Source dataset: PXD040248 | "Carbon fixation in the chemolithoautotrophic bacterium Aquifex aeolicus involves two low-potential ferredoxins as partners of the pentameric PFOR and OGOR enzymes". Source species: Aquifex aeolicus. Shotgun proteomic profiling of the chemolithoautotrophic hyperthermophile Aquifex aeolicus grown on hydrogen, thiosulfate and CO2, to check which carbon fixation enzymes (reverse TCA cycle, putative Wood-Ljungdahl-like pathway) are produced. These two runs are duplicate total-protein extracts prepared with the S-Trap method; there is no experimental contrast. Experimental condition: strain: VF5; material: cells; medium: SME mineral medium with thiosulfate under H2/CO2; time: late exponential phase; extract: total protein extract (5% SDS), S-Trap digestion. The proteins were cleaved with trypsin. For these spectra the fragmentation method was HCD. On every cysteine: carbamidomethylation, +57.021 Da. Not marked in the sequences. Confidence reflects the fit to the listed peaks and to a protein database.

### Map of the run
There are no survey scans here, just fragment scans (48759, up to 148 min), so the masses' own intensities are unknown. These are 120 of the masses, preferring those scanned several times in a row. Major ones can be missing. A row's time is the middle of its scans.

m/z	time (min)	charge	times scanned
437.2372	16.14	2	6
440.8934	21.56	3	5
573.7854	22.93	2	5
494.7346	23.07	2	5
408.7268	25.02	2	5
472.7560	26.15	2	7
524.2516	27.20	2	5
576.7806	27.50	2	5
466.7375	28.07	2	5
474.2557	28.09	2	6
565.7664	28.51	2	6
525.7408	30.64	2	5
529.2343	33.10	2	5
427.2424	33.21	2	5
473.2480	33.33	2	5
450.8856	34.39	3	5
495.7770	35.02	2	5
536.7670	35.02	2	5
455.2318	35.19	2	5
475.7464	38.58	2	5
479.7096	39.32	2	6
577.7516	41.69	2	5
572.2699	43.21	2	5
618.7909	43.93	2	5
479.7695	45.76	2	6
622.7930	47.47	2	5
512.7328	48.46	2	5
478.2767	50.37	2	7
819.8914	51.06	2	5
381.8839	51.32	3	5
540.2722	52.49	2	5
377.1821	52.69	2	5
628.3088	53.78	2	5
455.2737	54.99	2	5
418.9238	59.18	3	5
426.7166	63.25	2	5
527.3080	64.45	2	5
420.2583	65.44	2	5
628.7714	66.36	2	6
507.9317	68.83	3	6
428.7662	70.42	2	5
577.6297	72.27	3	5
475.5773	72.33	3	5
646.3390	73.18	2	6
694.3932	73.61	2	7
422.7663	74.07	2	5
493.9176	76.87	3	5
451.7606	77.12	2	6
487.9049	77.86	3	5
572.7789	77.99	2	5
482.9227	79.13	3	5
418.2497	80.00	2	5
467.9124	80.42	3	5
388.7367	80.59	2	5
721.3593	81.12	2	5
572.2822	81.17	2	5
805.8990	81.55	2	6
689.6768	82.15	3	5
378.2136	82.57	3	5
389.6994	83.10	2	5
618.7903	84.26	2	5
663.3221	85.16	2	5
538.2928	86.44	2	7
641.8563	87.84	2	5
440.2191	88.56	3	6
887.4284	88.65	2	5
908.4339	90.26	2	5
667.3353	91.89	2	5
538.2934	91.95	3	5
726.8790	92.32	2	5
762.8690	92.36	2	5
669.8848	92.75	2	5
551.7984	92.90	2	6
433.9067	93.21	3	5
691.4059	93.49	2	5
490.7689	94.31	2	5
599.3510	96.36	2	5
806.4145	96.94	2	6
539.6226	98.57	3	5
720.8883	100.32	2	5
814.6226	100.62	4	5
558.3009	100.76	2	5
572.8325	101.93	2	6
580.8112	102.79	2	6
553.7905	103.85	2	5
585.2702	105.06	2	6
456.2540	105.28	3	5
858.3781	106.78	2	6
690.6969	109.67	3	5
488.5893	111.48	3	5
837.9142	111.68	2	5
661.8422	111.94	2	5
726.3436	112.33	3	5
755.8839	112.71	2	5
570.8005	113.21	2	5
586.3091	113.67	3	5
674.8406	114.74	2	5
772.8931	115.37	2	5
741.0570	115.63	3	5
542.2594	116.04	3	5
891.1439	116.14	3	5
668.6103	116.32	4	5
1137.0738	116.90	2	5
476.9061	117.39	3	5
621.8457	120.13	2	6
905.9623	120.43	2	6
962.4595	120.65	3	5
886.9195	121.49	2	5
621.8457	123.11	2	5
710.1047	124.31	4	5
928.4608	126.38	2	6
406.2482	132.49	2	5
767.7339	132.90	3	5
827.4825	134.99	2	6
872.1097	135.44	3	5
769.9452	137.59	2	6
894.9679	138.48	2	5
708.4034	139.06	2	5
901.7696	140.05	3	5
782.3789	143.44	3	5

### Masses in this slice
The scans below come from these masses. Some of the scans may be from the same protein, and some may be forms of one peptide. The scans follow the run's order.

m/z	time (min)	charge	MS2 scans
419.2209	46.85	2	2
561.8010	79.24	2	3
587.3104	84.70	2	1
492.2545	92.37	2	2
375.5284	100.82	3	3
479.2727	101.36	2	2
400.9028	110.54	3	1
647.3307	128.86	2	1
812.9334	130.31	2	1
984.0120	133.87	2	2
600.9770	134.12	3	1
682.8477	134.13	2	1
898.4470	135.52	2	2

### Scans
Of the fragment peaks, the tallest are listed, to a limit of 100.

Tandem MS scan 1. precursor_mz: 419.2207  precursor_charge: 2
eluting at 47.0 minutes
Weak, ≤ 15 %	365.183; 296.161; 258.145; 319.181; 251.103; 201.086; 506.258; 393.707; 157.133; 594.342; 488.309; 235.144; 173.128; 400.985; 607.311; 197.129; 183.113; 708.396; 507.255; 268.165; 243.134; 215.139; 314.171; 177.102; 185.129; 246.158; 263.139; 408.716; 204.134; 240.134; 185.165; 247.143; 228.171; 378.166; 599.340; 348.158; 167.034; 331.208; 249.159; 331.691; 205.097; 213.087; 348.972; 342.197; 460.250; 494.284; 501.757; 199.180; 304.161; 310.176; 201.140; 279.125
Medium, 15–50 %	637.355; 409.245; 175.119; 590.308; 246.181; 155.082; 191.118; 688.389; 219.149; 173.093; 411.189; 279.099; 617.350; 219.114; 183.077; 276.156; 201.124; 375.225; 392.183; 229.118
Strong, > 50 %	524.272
Fragment assignments: 173.093: a2, 183.077: b2-H2O, 201.086: b2, 228.171: y2-H2O, 246.181: y2, 296.161: b3-H2O, 310.176: y5-H2O(2+), 314.171: b3, 319.181: y5(2+), 378.166: int(DYV), 392.183: int(LDY), 409.245: y3, 411.189: b4-H2O, 506.258: y4-H2O, 524.272: y4, 637.355: y5, 708.396: y6
Best candidate: EALDYVK
Reliability: 99%
From: Adenylosuccinate synthetase (purA, O67321)
Probably mixed in: FAEIVEK [z=2] - 219.114: b2, 276.156: y2, 348.158: b3, 375.225: y3, 488.309: y4, 617.350: y5, 688.389: y6

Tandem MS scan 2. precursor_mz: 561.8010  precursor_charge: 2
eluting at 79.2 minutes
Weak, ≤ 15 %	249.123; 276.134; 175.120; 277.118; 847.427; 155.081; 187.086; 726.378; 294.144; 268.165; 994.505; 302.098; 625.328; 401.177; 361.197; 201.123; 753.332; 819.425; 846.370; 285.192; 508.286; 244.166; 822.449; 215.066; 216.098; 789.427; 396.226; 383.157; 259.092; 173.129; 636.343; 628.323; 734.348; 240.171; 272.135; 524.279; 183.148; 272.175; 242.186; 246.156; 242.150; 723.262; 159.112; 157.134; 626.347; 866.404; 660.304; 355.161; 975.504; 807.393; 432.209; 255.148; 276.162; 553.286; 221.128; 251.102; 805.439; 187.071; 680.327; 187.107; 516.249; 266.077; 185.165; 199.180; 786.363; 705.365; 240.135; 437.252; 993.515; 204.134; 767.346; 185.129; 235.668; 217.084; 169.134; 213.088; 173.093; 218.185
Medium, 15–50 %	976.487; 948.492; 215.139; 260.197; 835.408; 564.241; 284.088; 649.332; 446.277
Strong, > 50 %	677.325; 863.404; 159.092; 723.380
Fragment assignments: 159.092: immonium W, 242.186: y2-H2O, 260.197: y2, 272.135: b2, 401.177: b3, 432.209: b6(2+), 446.277: y3, 553.286: precursor-NH3(2+), 564.241: b4, 649.332: a5, 660.304: b5-NH3, 677.325: b5, 835.408: a6, 846.370: b6-NH3, 863.404: b6, 948.492: a7, 976.487: b7
Best candidate: RDEYIWLK
Reliability: 99%
From: Adenylosuccinate synthetase (purA, O67321)

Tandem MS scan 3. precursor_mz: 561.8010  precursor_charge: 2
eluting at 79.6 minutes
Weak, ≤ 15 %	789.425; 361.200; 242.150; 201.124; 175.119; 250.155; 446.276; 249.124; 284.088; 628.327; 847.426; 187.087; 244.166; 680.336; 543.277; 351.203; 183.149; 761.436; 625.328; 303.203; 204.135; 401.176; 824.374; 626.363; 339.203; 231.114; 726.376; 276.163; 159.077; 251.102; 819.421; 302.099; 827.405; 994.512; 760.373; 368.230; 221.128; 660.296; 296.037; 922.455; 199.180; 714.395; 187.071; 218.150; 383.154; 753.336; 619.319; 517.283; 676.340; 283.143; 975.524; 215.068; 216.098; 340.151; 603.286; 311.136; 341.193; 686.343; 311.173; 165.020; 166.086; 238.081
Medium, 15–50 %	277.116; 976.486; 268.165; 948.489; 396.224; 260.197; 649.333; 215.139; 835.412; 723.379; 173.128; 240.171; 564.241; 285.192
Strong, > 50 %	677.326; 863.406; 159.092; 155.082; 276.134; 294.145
The same precursor as scan 2 and at about the same time. Recurring here: that scan's b3, b4, b5, b6, b7, y2 and y3.
Fragment assignments: 159.092: immonium W, 260.197: y2, 401.176: b3, 446.276: y3, 564.241: b4, 649.333: a5, 660.296: b5-NH3, 677.326: b5, 835.412: a6, 863.406: b6, 948.489: y7-H2O, 976.486: b7
Best candidate: RDEYIWLK
Reliability: 98%
From: Adenylosuccinate synthetase (purA, O67321)

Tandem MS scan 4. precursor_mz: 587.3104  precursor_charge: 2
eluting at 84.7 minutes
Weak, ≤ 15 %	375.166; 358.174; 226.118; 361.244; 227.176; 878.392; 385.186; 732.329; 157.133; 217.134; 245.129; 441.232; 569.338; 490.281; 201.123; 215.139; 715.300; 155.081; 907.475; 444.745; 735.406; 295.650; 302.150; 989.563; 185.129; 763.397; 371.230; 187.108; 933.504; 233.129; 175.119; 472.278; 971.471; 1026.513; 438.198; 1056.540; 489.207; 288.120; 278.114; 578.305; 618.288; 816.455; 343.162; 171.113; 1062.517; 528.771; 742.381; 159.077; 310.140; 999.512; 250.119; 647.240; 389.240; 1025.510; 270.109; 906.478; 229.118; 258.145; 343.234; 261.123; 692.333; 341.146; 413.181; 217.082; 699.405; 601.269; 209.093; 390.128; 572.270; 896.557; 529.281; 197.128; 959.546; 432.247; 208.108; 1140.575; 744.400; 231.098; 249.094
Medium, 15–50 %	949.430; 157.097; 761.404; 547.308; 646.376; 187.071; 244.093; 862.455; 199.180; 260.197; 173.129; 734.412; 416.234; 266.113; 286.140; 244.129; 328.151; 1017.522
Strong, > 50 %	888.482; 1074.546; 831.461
Fragment assignments: 157.097: b2, 244.093: int(GEG), 258.145: a3, 260.197: y2, 286.140: b3, 302.150: int(GPF), 310.140: int(PTE-H2O), 328.151: int(PTE), 341.146: int(GEGP), 343.162: b4, 371.230: y3-H2O, 389.240: y3, 416.234: y7(2+), 441.232: int(PTEL), 444.745: y8(2+), 472.278: y4-H2O, 528.771: y10-H2O(2+), 572.270: int(PFPTE), 578.305: precursor-H2O(2+), 734.412: y6, 831.461: y7, 888.482: y8, 999.512: y9-H2O, 1017.522: y9, 1056.540: y10-H2O, 1074.546: y10
Best candidate: VGEGPFPTELK
Reliability: 99%
From: Adenylosuccinate synthetase (purA, O67321)
Probably mixed in: DKNPYNYTDVGETLK [z=3] - 244.129: b2, 358.174: b3, 361.244: y3, 547.308: y5, 618.288: b5, 646.376: y6, 732.329: b6, 761.404: y7, 862.455: y8, 1025.510: y9

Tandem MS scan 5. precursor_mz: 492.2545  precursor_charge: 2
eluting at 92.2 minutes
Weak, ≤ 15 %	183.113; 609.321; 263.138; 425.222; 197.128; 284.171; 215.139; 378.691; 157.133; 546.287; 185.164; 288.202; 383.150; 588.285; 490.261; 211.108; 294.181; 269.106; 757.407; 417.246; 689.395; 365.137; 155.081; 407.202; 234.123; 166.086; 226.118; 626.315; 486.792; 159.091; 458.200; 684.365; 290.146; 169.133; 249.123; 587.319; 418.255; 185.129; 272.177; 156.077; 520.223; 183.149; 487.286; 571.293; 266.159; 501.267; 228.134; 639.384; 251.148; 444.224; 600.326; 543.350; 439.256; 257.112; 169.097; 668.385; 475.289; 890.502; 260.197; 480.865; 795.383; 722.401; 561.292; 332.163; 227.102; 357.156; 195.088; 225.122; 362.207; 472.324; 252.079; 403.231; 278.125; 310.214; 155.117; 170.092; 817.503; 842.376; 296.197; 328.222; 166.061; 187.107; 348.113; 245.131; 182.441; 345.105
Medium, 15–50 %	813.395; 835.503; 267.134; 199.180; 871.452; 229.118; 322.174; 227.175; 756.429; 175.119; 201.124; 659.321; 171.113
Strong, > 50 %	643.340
Fragment assignments: 171.113: b2, 228.134: b3, 294.181: y2, 378.691: y6(2+), 407.202: y7(2+), 425.222: y3, 588.285: y4, 659.321: y5, 813.395: y7
Best candidate: GIGPAYMFK
Reliability: 90%
From: Adenylosuccinate synthetase (purA, O67321)

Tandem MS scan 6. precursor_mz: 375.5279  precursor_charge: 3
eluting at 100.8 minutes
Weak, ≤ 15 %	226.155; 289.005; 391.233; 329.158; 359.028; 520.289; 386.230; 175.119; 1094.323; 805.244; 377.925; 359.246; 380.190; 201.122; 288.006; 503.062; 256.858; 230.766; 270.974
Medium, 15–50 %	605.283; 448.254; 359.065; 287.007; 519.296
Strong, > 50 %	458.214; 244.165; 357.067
Fragment assignments: no assignments
Best candidate: unassigned

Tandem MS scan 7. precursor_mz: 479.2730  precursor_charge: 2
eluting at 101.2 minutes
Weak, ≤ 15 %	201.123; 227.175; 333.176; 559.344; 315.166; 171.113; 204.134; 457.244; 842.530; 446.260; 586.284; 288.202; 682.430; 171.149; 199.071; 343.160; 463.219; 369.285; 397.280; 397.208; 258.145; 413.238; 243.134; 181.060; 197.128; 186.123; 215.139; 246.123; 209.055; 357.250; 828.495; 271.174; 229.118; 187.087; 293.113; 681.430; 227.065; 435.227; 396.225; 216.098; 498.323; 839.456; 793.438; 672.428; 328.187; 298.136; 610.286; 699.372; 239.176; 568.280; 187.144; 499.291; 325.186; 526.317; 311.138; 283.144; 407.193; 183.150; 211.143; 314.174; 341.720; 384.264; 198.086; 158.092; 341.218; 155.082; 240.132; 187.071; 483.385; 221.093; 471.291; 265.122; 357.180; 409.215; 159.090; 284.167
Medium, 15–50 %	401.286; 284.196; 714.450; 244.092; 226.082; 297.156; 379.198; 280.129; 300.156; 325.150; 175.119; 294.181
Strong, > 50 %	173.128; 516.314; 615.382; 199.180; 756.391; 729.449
Fragment assignments: 158.092: y1-NH3, 175.119: y1, 216.098: a2, 226.082: b2-H2O, 227.065: b2-NH3, 244.092: b2, 271.174: y2-NH3, 288.202: y2, 315.166: a3, 325.150: b3-H2O, 328.187: int(VDL), 343.160: b3, 384.264: y3-NH3, 401.286: y3, 499.291: y4-NH3, 516.314: y4, 615.382: y5, 714.450: y6, 828.495: y7
Best candidate: ENVVDLLR
Reliability: 99%
From: Adenylosuccinate synthetase (purA, O67321)

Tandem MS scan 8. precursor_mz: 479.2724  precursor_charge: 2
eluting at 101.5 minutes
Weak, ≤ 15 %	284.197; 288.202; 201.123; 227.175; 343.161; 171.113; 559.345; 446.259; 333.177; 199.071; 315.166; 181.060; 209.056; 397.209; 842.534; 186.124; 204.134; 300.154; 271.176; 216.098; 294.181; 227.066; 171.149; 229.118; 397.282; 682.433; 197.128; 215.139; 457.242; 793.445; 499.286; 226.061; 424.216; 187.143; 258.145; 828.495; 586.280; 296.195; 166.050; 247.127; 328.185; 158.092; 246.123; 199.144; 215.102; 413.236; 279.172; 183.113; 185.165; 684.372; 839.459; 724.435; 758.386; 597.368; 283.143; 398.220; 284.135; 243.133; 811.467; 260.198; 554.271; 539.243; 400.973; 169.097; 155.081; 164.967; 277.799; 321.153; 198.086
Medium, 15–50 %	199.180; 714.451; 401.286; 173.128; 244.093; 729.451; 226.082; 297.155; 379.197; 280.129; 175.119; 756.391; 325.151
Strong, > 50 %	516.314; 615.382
The same precursor as scan 7 and at about the same time. The peaks in common include that scan's b3, y1, y2, y3, y4, y5, y6 and y7.
Fragment assignments: 158.092: y1-NH3, 171.149: int(VV-CO), 175.119: y1, 199.144: int(VV), 199.180: int(LL-CO), 201.123: int(DL-CO), 215.102: int(VD), 216.098: a2, 226.082: b2-H2O, 227.066: b2-NH3, 227.175: int(LL), 229.118: int(DL), 244.093: b2, 271.176: y2-NH3, 288.202: y2, 315.166: a3, 325.151: b3-H2O, 328.185: int(VDL), 343.161: b3, 401.286: y3, 424.216: b4-H2O, 499.286: y4-NH3, 516.314: y4, 539.243: b5-H2O, 597.368: y5-H2O, 615.382: y5, 714.451: y6, 811.467: y7-NH3, 828.495: y7
Best candidate: ENVVDLLR
Reliability: 99%
From: Adenylosuccinate synthetase (purA, O67321)

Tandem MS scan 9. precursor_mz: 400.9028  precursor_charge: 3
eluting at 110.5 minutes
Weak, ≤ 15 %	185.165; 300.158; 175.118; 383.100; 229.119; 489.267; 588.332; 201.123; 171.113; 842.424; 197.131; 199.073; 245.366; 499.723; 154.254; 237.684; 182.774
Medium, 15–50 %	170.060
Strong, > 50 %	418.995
Fragment assignments: no assignments
Best candidate: no confident match

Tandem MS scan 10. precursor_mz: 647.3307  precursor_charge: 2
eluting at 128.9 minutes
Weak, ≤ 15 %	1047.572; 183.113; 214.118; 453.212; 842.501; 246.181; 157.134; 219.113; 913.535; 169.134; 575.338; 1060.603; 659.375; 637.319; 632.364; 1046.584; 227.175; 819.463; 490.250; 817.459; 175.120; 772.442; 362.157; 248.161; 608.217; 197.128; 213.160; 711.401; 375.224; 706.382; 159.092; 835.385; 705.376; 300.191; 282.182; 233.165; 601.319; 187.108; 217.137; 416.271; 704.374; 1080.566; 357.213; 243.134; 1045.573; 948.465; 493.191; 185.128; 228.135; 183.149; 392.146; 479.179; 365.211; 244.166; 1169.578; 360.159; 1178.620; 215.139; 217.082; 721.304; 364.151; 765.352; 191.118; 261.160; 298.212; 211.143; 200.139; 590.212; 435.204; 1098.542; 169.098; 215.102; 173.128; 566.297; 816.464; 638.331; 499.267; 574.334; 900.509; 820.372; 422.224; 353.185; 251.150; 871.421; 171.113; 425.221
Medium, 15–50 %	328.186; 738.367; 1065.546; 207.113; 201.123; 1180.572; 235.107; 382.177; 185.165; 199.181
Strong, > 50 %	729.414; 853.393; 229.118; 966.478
Fragment assignments: 201.123: a2, 229.118: b2, 246.181: y2, 300.191: a3, 328.186: b3, 357.213: y3-H2O, 364.151: int(DTF), 375.224: y3, 392.146: int(FDE), 479.179: int(DTFD), 490.250: y4, 493.191: int(TFDE), 637.319: y5, 638.331: precursor-H2O(2+), 738.367: y6, 835.385: y7-H2O, 853.393: y7, 948.465: y8-H2O, 966.478: y8, 1065.546: y9, 1180.572: y10
Best candidate: LDVLDTFDEVK
Reliability: 99%
From: Adenylosuccinate synthetase (purA, O67321)

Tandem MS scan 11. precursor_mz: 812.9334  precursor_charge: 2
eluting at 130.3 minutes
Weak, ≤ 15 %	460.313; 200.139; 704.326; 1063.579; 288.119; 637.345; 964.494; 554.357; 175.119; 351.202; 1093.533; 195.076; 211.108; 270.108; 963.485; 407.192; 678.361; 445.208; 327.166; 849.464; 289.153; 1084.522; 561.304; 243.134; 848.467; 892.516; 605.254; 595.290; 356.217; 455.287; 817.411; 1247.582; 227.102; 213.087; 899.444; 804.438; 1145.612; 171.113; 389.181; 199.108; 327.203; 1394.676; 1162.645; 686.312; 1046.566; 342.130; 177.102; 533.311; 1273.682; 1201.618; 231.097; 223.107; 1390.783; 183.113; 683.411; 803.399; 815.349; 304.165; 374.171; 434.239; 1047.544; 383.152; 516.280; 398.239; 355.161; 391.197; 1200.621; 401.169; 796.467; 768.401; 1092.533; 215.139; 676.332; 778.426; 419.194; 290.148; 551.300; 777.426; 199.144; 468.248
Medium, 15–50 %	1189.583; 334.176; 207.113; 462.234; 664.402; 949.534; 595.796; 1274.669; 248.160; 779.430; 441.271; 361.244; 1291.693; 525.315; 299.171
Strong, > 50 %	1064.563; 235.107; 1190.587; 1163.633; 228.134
Fragment assignments: 171.113: int(AV), 200.139: int(VQ-CO), 207.113: a2, 215.139: int(IT), 228.134: int(VQ), 235.107: b2, 248.160: y2, 299.171: int(AVQ), 304.165: int(GFV), 327.203: int(VQV), 334.176: b3, 361.244: y3, 398.239: int(AVQV), 401.169: int(N(deam)GLD), 419.194: int(DGFV), 434.239: a4, 445.208: b4-NH3, 460.313: y4, 462.234: b4, 533.311: a5, 561.304: b5, 637.345: y12-H2O(2+), 664.402: y6, 676.332: b6, 779.430: y7, 892.516: y8, 949.534: y9, 1047.544: y10-NH3, 1064.563: y10, 1145.612: y11-H2O, 1163.633: y11, 1273.682: y12-H2O, 1274.669: y12-NH3, 1291.693: y12
Best candidate: YAVQVN(deam)GLDGFVITK
Reliability: 99%
From: Adenylosuccinate synthetase (purA, O67321)

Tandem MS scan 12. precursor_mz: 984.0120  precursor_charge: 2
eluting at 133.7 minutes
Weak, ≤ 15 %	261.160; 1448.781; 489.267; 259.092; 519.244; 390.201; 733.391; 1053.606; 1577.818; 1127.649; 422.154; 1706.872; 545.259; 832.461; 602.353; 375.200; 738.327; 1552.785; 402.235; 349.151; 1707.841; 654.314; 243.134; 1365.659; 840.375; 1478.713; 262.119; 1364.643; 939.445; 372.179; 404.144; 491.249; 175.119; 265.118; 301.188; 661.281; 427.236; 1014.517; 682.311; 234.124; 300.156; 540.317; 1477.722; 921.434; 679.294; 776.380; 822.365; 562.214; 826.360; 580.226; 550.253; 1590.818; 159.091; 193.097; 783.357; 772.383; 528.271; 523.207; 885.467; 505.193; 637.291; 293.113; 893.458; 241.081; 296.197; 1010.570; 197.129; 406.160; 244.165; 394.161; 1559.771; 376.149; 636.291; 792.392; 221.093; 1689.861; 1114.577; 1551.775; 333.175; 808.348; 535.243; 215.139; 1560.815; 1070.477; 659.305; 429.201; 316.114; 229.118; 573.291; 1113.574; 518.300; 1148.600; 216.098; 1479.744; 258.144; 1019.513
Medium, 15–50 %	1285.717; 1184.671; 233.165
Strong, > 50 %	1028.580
Fragment assignments: 197.129: int(VP), 215.139: int(IE-CO), 233.165: a2, 241.081: int(EE-H2O), 243.134: int(IE), 244.165: y2, 258.144: int(TGV), 259.092: int(EE), 261.160: b2, 265.118: int(YT), 293.113: int(EY), 296.197: int(VPV), 301.188: y3, 372.179: int(IEE), 376.149: int(EYT-H2O), 390.201: b3, 394.161: int(EYT), 402.235: y4, 404.144: int(EEY-H2O), 422.154: int(EEY), 427.236: int(PVVM), 489.267: y5, 491.249: a4, 519.244: b4, 523.207: int(EEYT), 535.243: int(IEEY), 540.317: int(PVVML), 602.353: y6, 654.314: a5, 682.311: b5, 733.391: y7, 783.357: b6, 822.365: b7-H2O, 832.461: y8, 840.375: b7, 921.434: b8-H2O, 939.445: b8, 1010.570: y10-H2O, 1028.580: y10, 1127.649: y11, 1184.671: y12, 1285.717: y13, 1448.781: y14, 1577.818: y15, 1706.872: y16
Best candidate: FIEEYTGVPVVMLSTGPK
Reliability: 99%
From: Adenylosuccinate synthetase (purA, O67321)

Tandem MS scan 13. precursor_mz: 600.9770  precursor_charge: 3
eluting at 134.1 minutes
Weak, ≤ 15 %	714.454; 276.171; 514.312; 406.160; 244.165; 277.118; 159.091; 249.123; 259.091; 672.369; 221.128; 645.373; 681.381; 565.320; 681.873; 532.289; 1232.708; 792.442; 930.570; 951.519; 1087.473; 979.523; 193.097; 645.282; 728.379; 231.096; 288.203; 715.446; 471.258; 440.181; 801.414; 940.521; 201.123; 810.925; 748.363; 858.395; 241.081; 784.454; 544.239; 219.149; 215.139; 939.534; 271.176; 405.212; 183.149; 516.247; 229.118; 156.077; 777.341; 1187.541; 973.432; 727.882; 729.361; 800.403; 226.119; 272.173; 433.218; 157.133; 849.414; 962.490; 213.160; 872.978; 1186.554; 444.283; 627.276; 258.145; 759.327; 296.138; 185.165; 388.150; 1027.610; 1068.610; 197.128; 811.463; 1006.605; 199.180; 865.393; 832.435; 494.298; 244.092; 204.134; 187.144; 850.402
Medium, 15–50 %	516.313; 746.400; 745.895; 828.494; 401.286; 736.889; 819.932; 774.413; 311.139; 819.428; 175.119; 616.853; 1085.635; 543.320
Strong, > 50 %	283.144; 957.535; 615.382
Relative to scan 7, this peptide measures about 843.38 Da heavier. The peaks in common include that scan's y1, y2, y3, y4, y5, y6 and y7. Shifted by that mass: scan 7's b2 to 1087.473 (b8 here).
Fragment assignments: 175.119: y1, 201.123: int(DL-CO), 229.118: int(DL), 231.096: int(EE-CO), 241.081: int(EE-H2O), 244.092: int(EN), 249.123: int(FE-CO), 258.145: int(KE), 259.091: int(EE), 271.176: y2-NH3, 276.171: int(FK), 277.118: int(FE), 283.144: a2, 288.203: y2, 311.139: b2, 388.150: int(FEE-H2O), 401.286: y3, 405.212: int(EFK), 406.160: int(FEE), 440.181: b3, 471.258: int(KENV), 516.313: y4, 543.320: y9(2+), 544.239: b8(2+), 615.382: y5, 616.853: y10(2+), 672.369: y11-H2O(2+), 681.381: y11(2+), 714.454: y6, 736.889: y12-H2O(2+), 745.895: y12(2+), 746.400: y12(2+) iso1, 748.363: b12-H2O(2+), 810.925: y13-NH3(2+), 811.463: y7-NH3, 819.428: y13(2+), 819.932: y13(2+) iso1, 828.494: y7, 939.534: y8-H2O, 957.535: y8, 973.432: b7, 1068.610: y9-NH3, 1085.635: y9, 1087.473: b8, 1232.708: y10
Best candidate: YFEEFKENVVDLLR
Reliability: 99%
From: Adenylosuccinate synthetase (purA, O67321)

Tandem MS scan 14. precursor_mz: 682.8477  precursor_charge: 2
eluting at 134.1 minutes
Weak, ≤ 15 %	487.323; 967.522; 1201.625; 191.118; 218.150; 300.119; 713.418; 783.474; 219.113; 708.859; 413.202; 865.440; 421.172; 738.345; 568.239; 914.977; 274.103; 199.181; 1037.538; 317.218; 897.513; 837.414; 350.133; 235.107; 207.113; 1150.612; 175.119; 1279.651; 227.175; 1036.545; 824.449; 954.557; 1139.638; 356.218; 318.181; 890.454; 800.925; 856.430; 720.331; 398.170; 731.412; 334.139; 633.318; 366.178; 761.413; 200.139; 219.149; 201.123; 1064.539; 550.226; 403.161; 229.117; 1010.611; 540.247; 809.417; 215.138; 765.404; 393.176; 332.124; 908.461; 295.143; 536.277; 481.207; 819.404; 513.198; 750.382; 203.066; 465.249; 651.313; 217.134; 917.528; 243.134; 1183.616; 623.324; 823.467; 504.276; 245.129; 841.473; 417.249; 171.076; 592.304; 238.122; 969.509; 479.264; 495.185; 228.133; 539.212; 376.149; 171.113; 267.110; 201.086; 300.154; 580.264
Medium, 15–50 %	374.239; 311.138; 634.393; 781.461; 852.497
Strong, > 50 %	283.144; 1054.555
Fragment assignments: 171.113: int(LG), 191.118: int(AF-CO), 200.139: y2-H2O, 201.123: y2-NH3, 203.066: int(SD), 207.113: int(FS-CO), 218.150: y2, 219.113: int(AF), 228.133: int(GVA), 235.107: int(FS), 274.103: int(SDA), 283.144: a2, 295.143: int(FF), 311.138: b2, 317.218: y3, 318.181: int(FLG), 332.124: int(FSD-H2O), 334.139: int(DAF), 350.133: int(FSD), 366.178: int(AFF), 374.239: y4, 398.170: b3, 417.249: int(FLGV), 421.172: int(FSDA), 465.249: int(FFLG), 479.264: int(AFFL), 481.207: int(DAFF), 487.323: y5, 495.185: b4-H2O, 513.198: b4, 634.393: y6, 781.461: y7, 852.497: y8, 967.522: y9, 1036.545: y10-H2O, 1037.538: y10-NH3, 1054.555: y10, 1183.616: y11-H2O, 1201.625: y11
Best candidate: YFSDAFFLGVAK
Reliability: 99%
From: Adenylosuccinate synthetase (purA, O67321)

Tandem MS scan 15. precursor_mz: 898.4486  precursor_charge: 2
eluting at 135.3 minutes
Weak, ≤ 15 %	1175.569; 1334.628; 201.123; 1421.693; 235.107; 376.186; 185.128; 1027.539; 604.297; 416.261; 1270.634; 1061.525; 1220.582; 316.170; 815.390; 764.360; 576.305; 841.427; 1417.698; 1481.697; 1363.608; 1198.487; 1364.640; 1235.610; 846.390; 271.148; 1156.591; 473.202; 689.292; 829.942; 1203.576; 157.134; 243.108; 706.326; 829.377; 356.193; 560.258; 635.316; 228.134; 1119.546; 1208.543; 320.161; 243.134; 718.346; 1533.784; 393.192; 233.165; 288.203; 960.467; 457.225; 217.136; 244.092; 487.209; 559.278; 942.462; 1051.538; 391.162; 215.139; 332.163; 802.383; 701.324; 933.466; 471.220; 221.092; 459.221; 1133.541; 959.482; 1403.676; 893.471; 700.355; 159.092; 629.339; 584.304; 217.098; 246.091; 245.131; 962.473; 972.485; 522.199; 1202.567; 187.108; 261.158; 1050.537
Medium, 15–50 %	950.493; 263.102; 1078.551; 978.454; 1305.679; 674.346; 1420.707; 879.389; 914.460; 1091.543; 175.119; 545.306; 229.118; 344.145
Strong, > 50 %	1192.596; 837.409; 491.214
Fragment assignments: 175.119: y1, 201.123: int(DL-CO), 228.134: int(IN), 229.118: int(DL), 235.107: a2, 243.108: int(NQ), 263.102: b2, 288.203: y2, 344.145: int(DLD), 356.193: int(INQ), 376.186: b3, 416.261: y3, 471.220: int(DINQ), 473.202: b4-H2O, 491.214: b4, 545.306: y4, 576.305: a5, 604.297: b5, 674.346: y5, 718.346: b6, 829.377: b7-NH3, 837.409: y6, 933.466: y7-NH3, 942.462: b8-NH3, 950.493: y7, 959.482: b8, 1061.525: y8-NH3, 1078.551: y8, 1175.569: y9-NH3, 1192.596: y9, 1305.679: y10, 1363.608: b11-NH3, 1403.676: y11-NH3, 1420.707: y11, 1533.784: y12
Best candidate: FDLDINQIYEEQLR
Reliability: 99%
From: Adenylosuccinate synthetase (purA, O67321)
Probably mixed in: ALMFNEIVDEEIAM(ox)R [z=2] - 185.128: b2, 316.170: b3, 393.192: y3, 635.316: y5, 706.326: b6, 764.360: y6, 879.389: y7, 978.454: y8, 1091.543: y9, 1220.582: y10, 1334.628: y11, 1481.697: y12

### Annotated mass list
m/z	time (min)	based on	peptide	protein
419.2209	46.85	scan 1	EALDYVK	purA
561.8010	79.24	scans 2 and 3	RDEYIWLK	purA
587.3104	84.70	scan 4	VGEGPFPTELK	purA
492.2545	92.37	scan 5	GIGPAYMFK	purA
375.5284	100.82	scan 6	no label	-
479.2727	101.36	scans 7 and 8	ENVVDLLR	purA
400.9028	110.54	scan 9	no label	-
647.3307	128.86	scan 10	LDVLDTFDEVK	purA
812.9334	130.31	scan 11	YAVQVN(deam)GLDGFVITK	purA
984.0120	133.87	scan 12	FIEEYTGVPVVMLSTGPK	purA
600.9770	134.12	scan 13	YFEEFKENVVDLLR	purA
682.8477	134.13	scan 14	YFSDAFFLGVAK	purA
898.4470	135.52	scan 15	FDLDINQIYEEQLR	purA

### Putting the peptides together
- Scans 1, 2, 3, 4, 5, 7, 8, 10, 11, 12, 13, 14 and 15: 11 peptides of Adenylosuccinate synthetase (purA, O67321). These scans cover residues 129-137, 177-204, 253-264, 270-280, 314-339 and 390-422 of its 432 residues.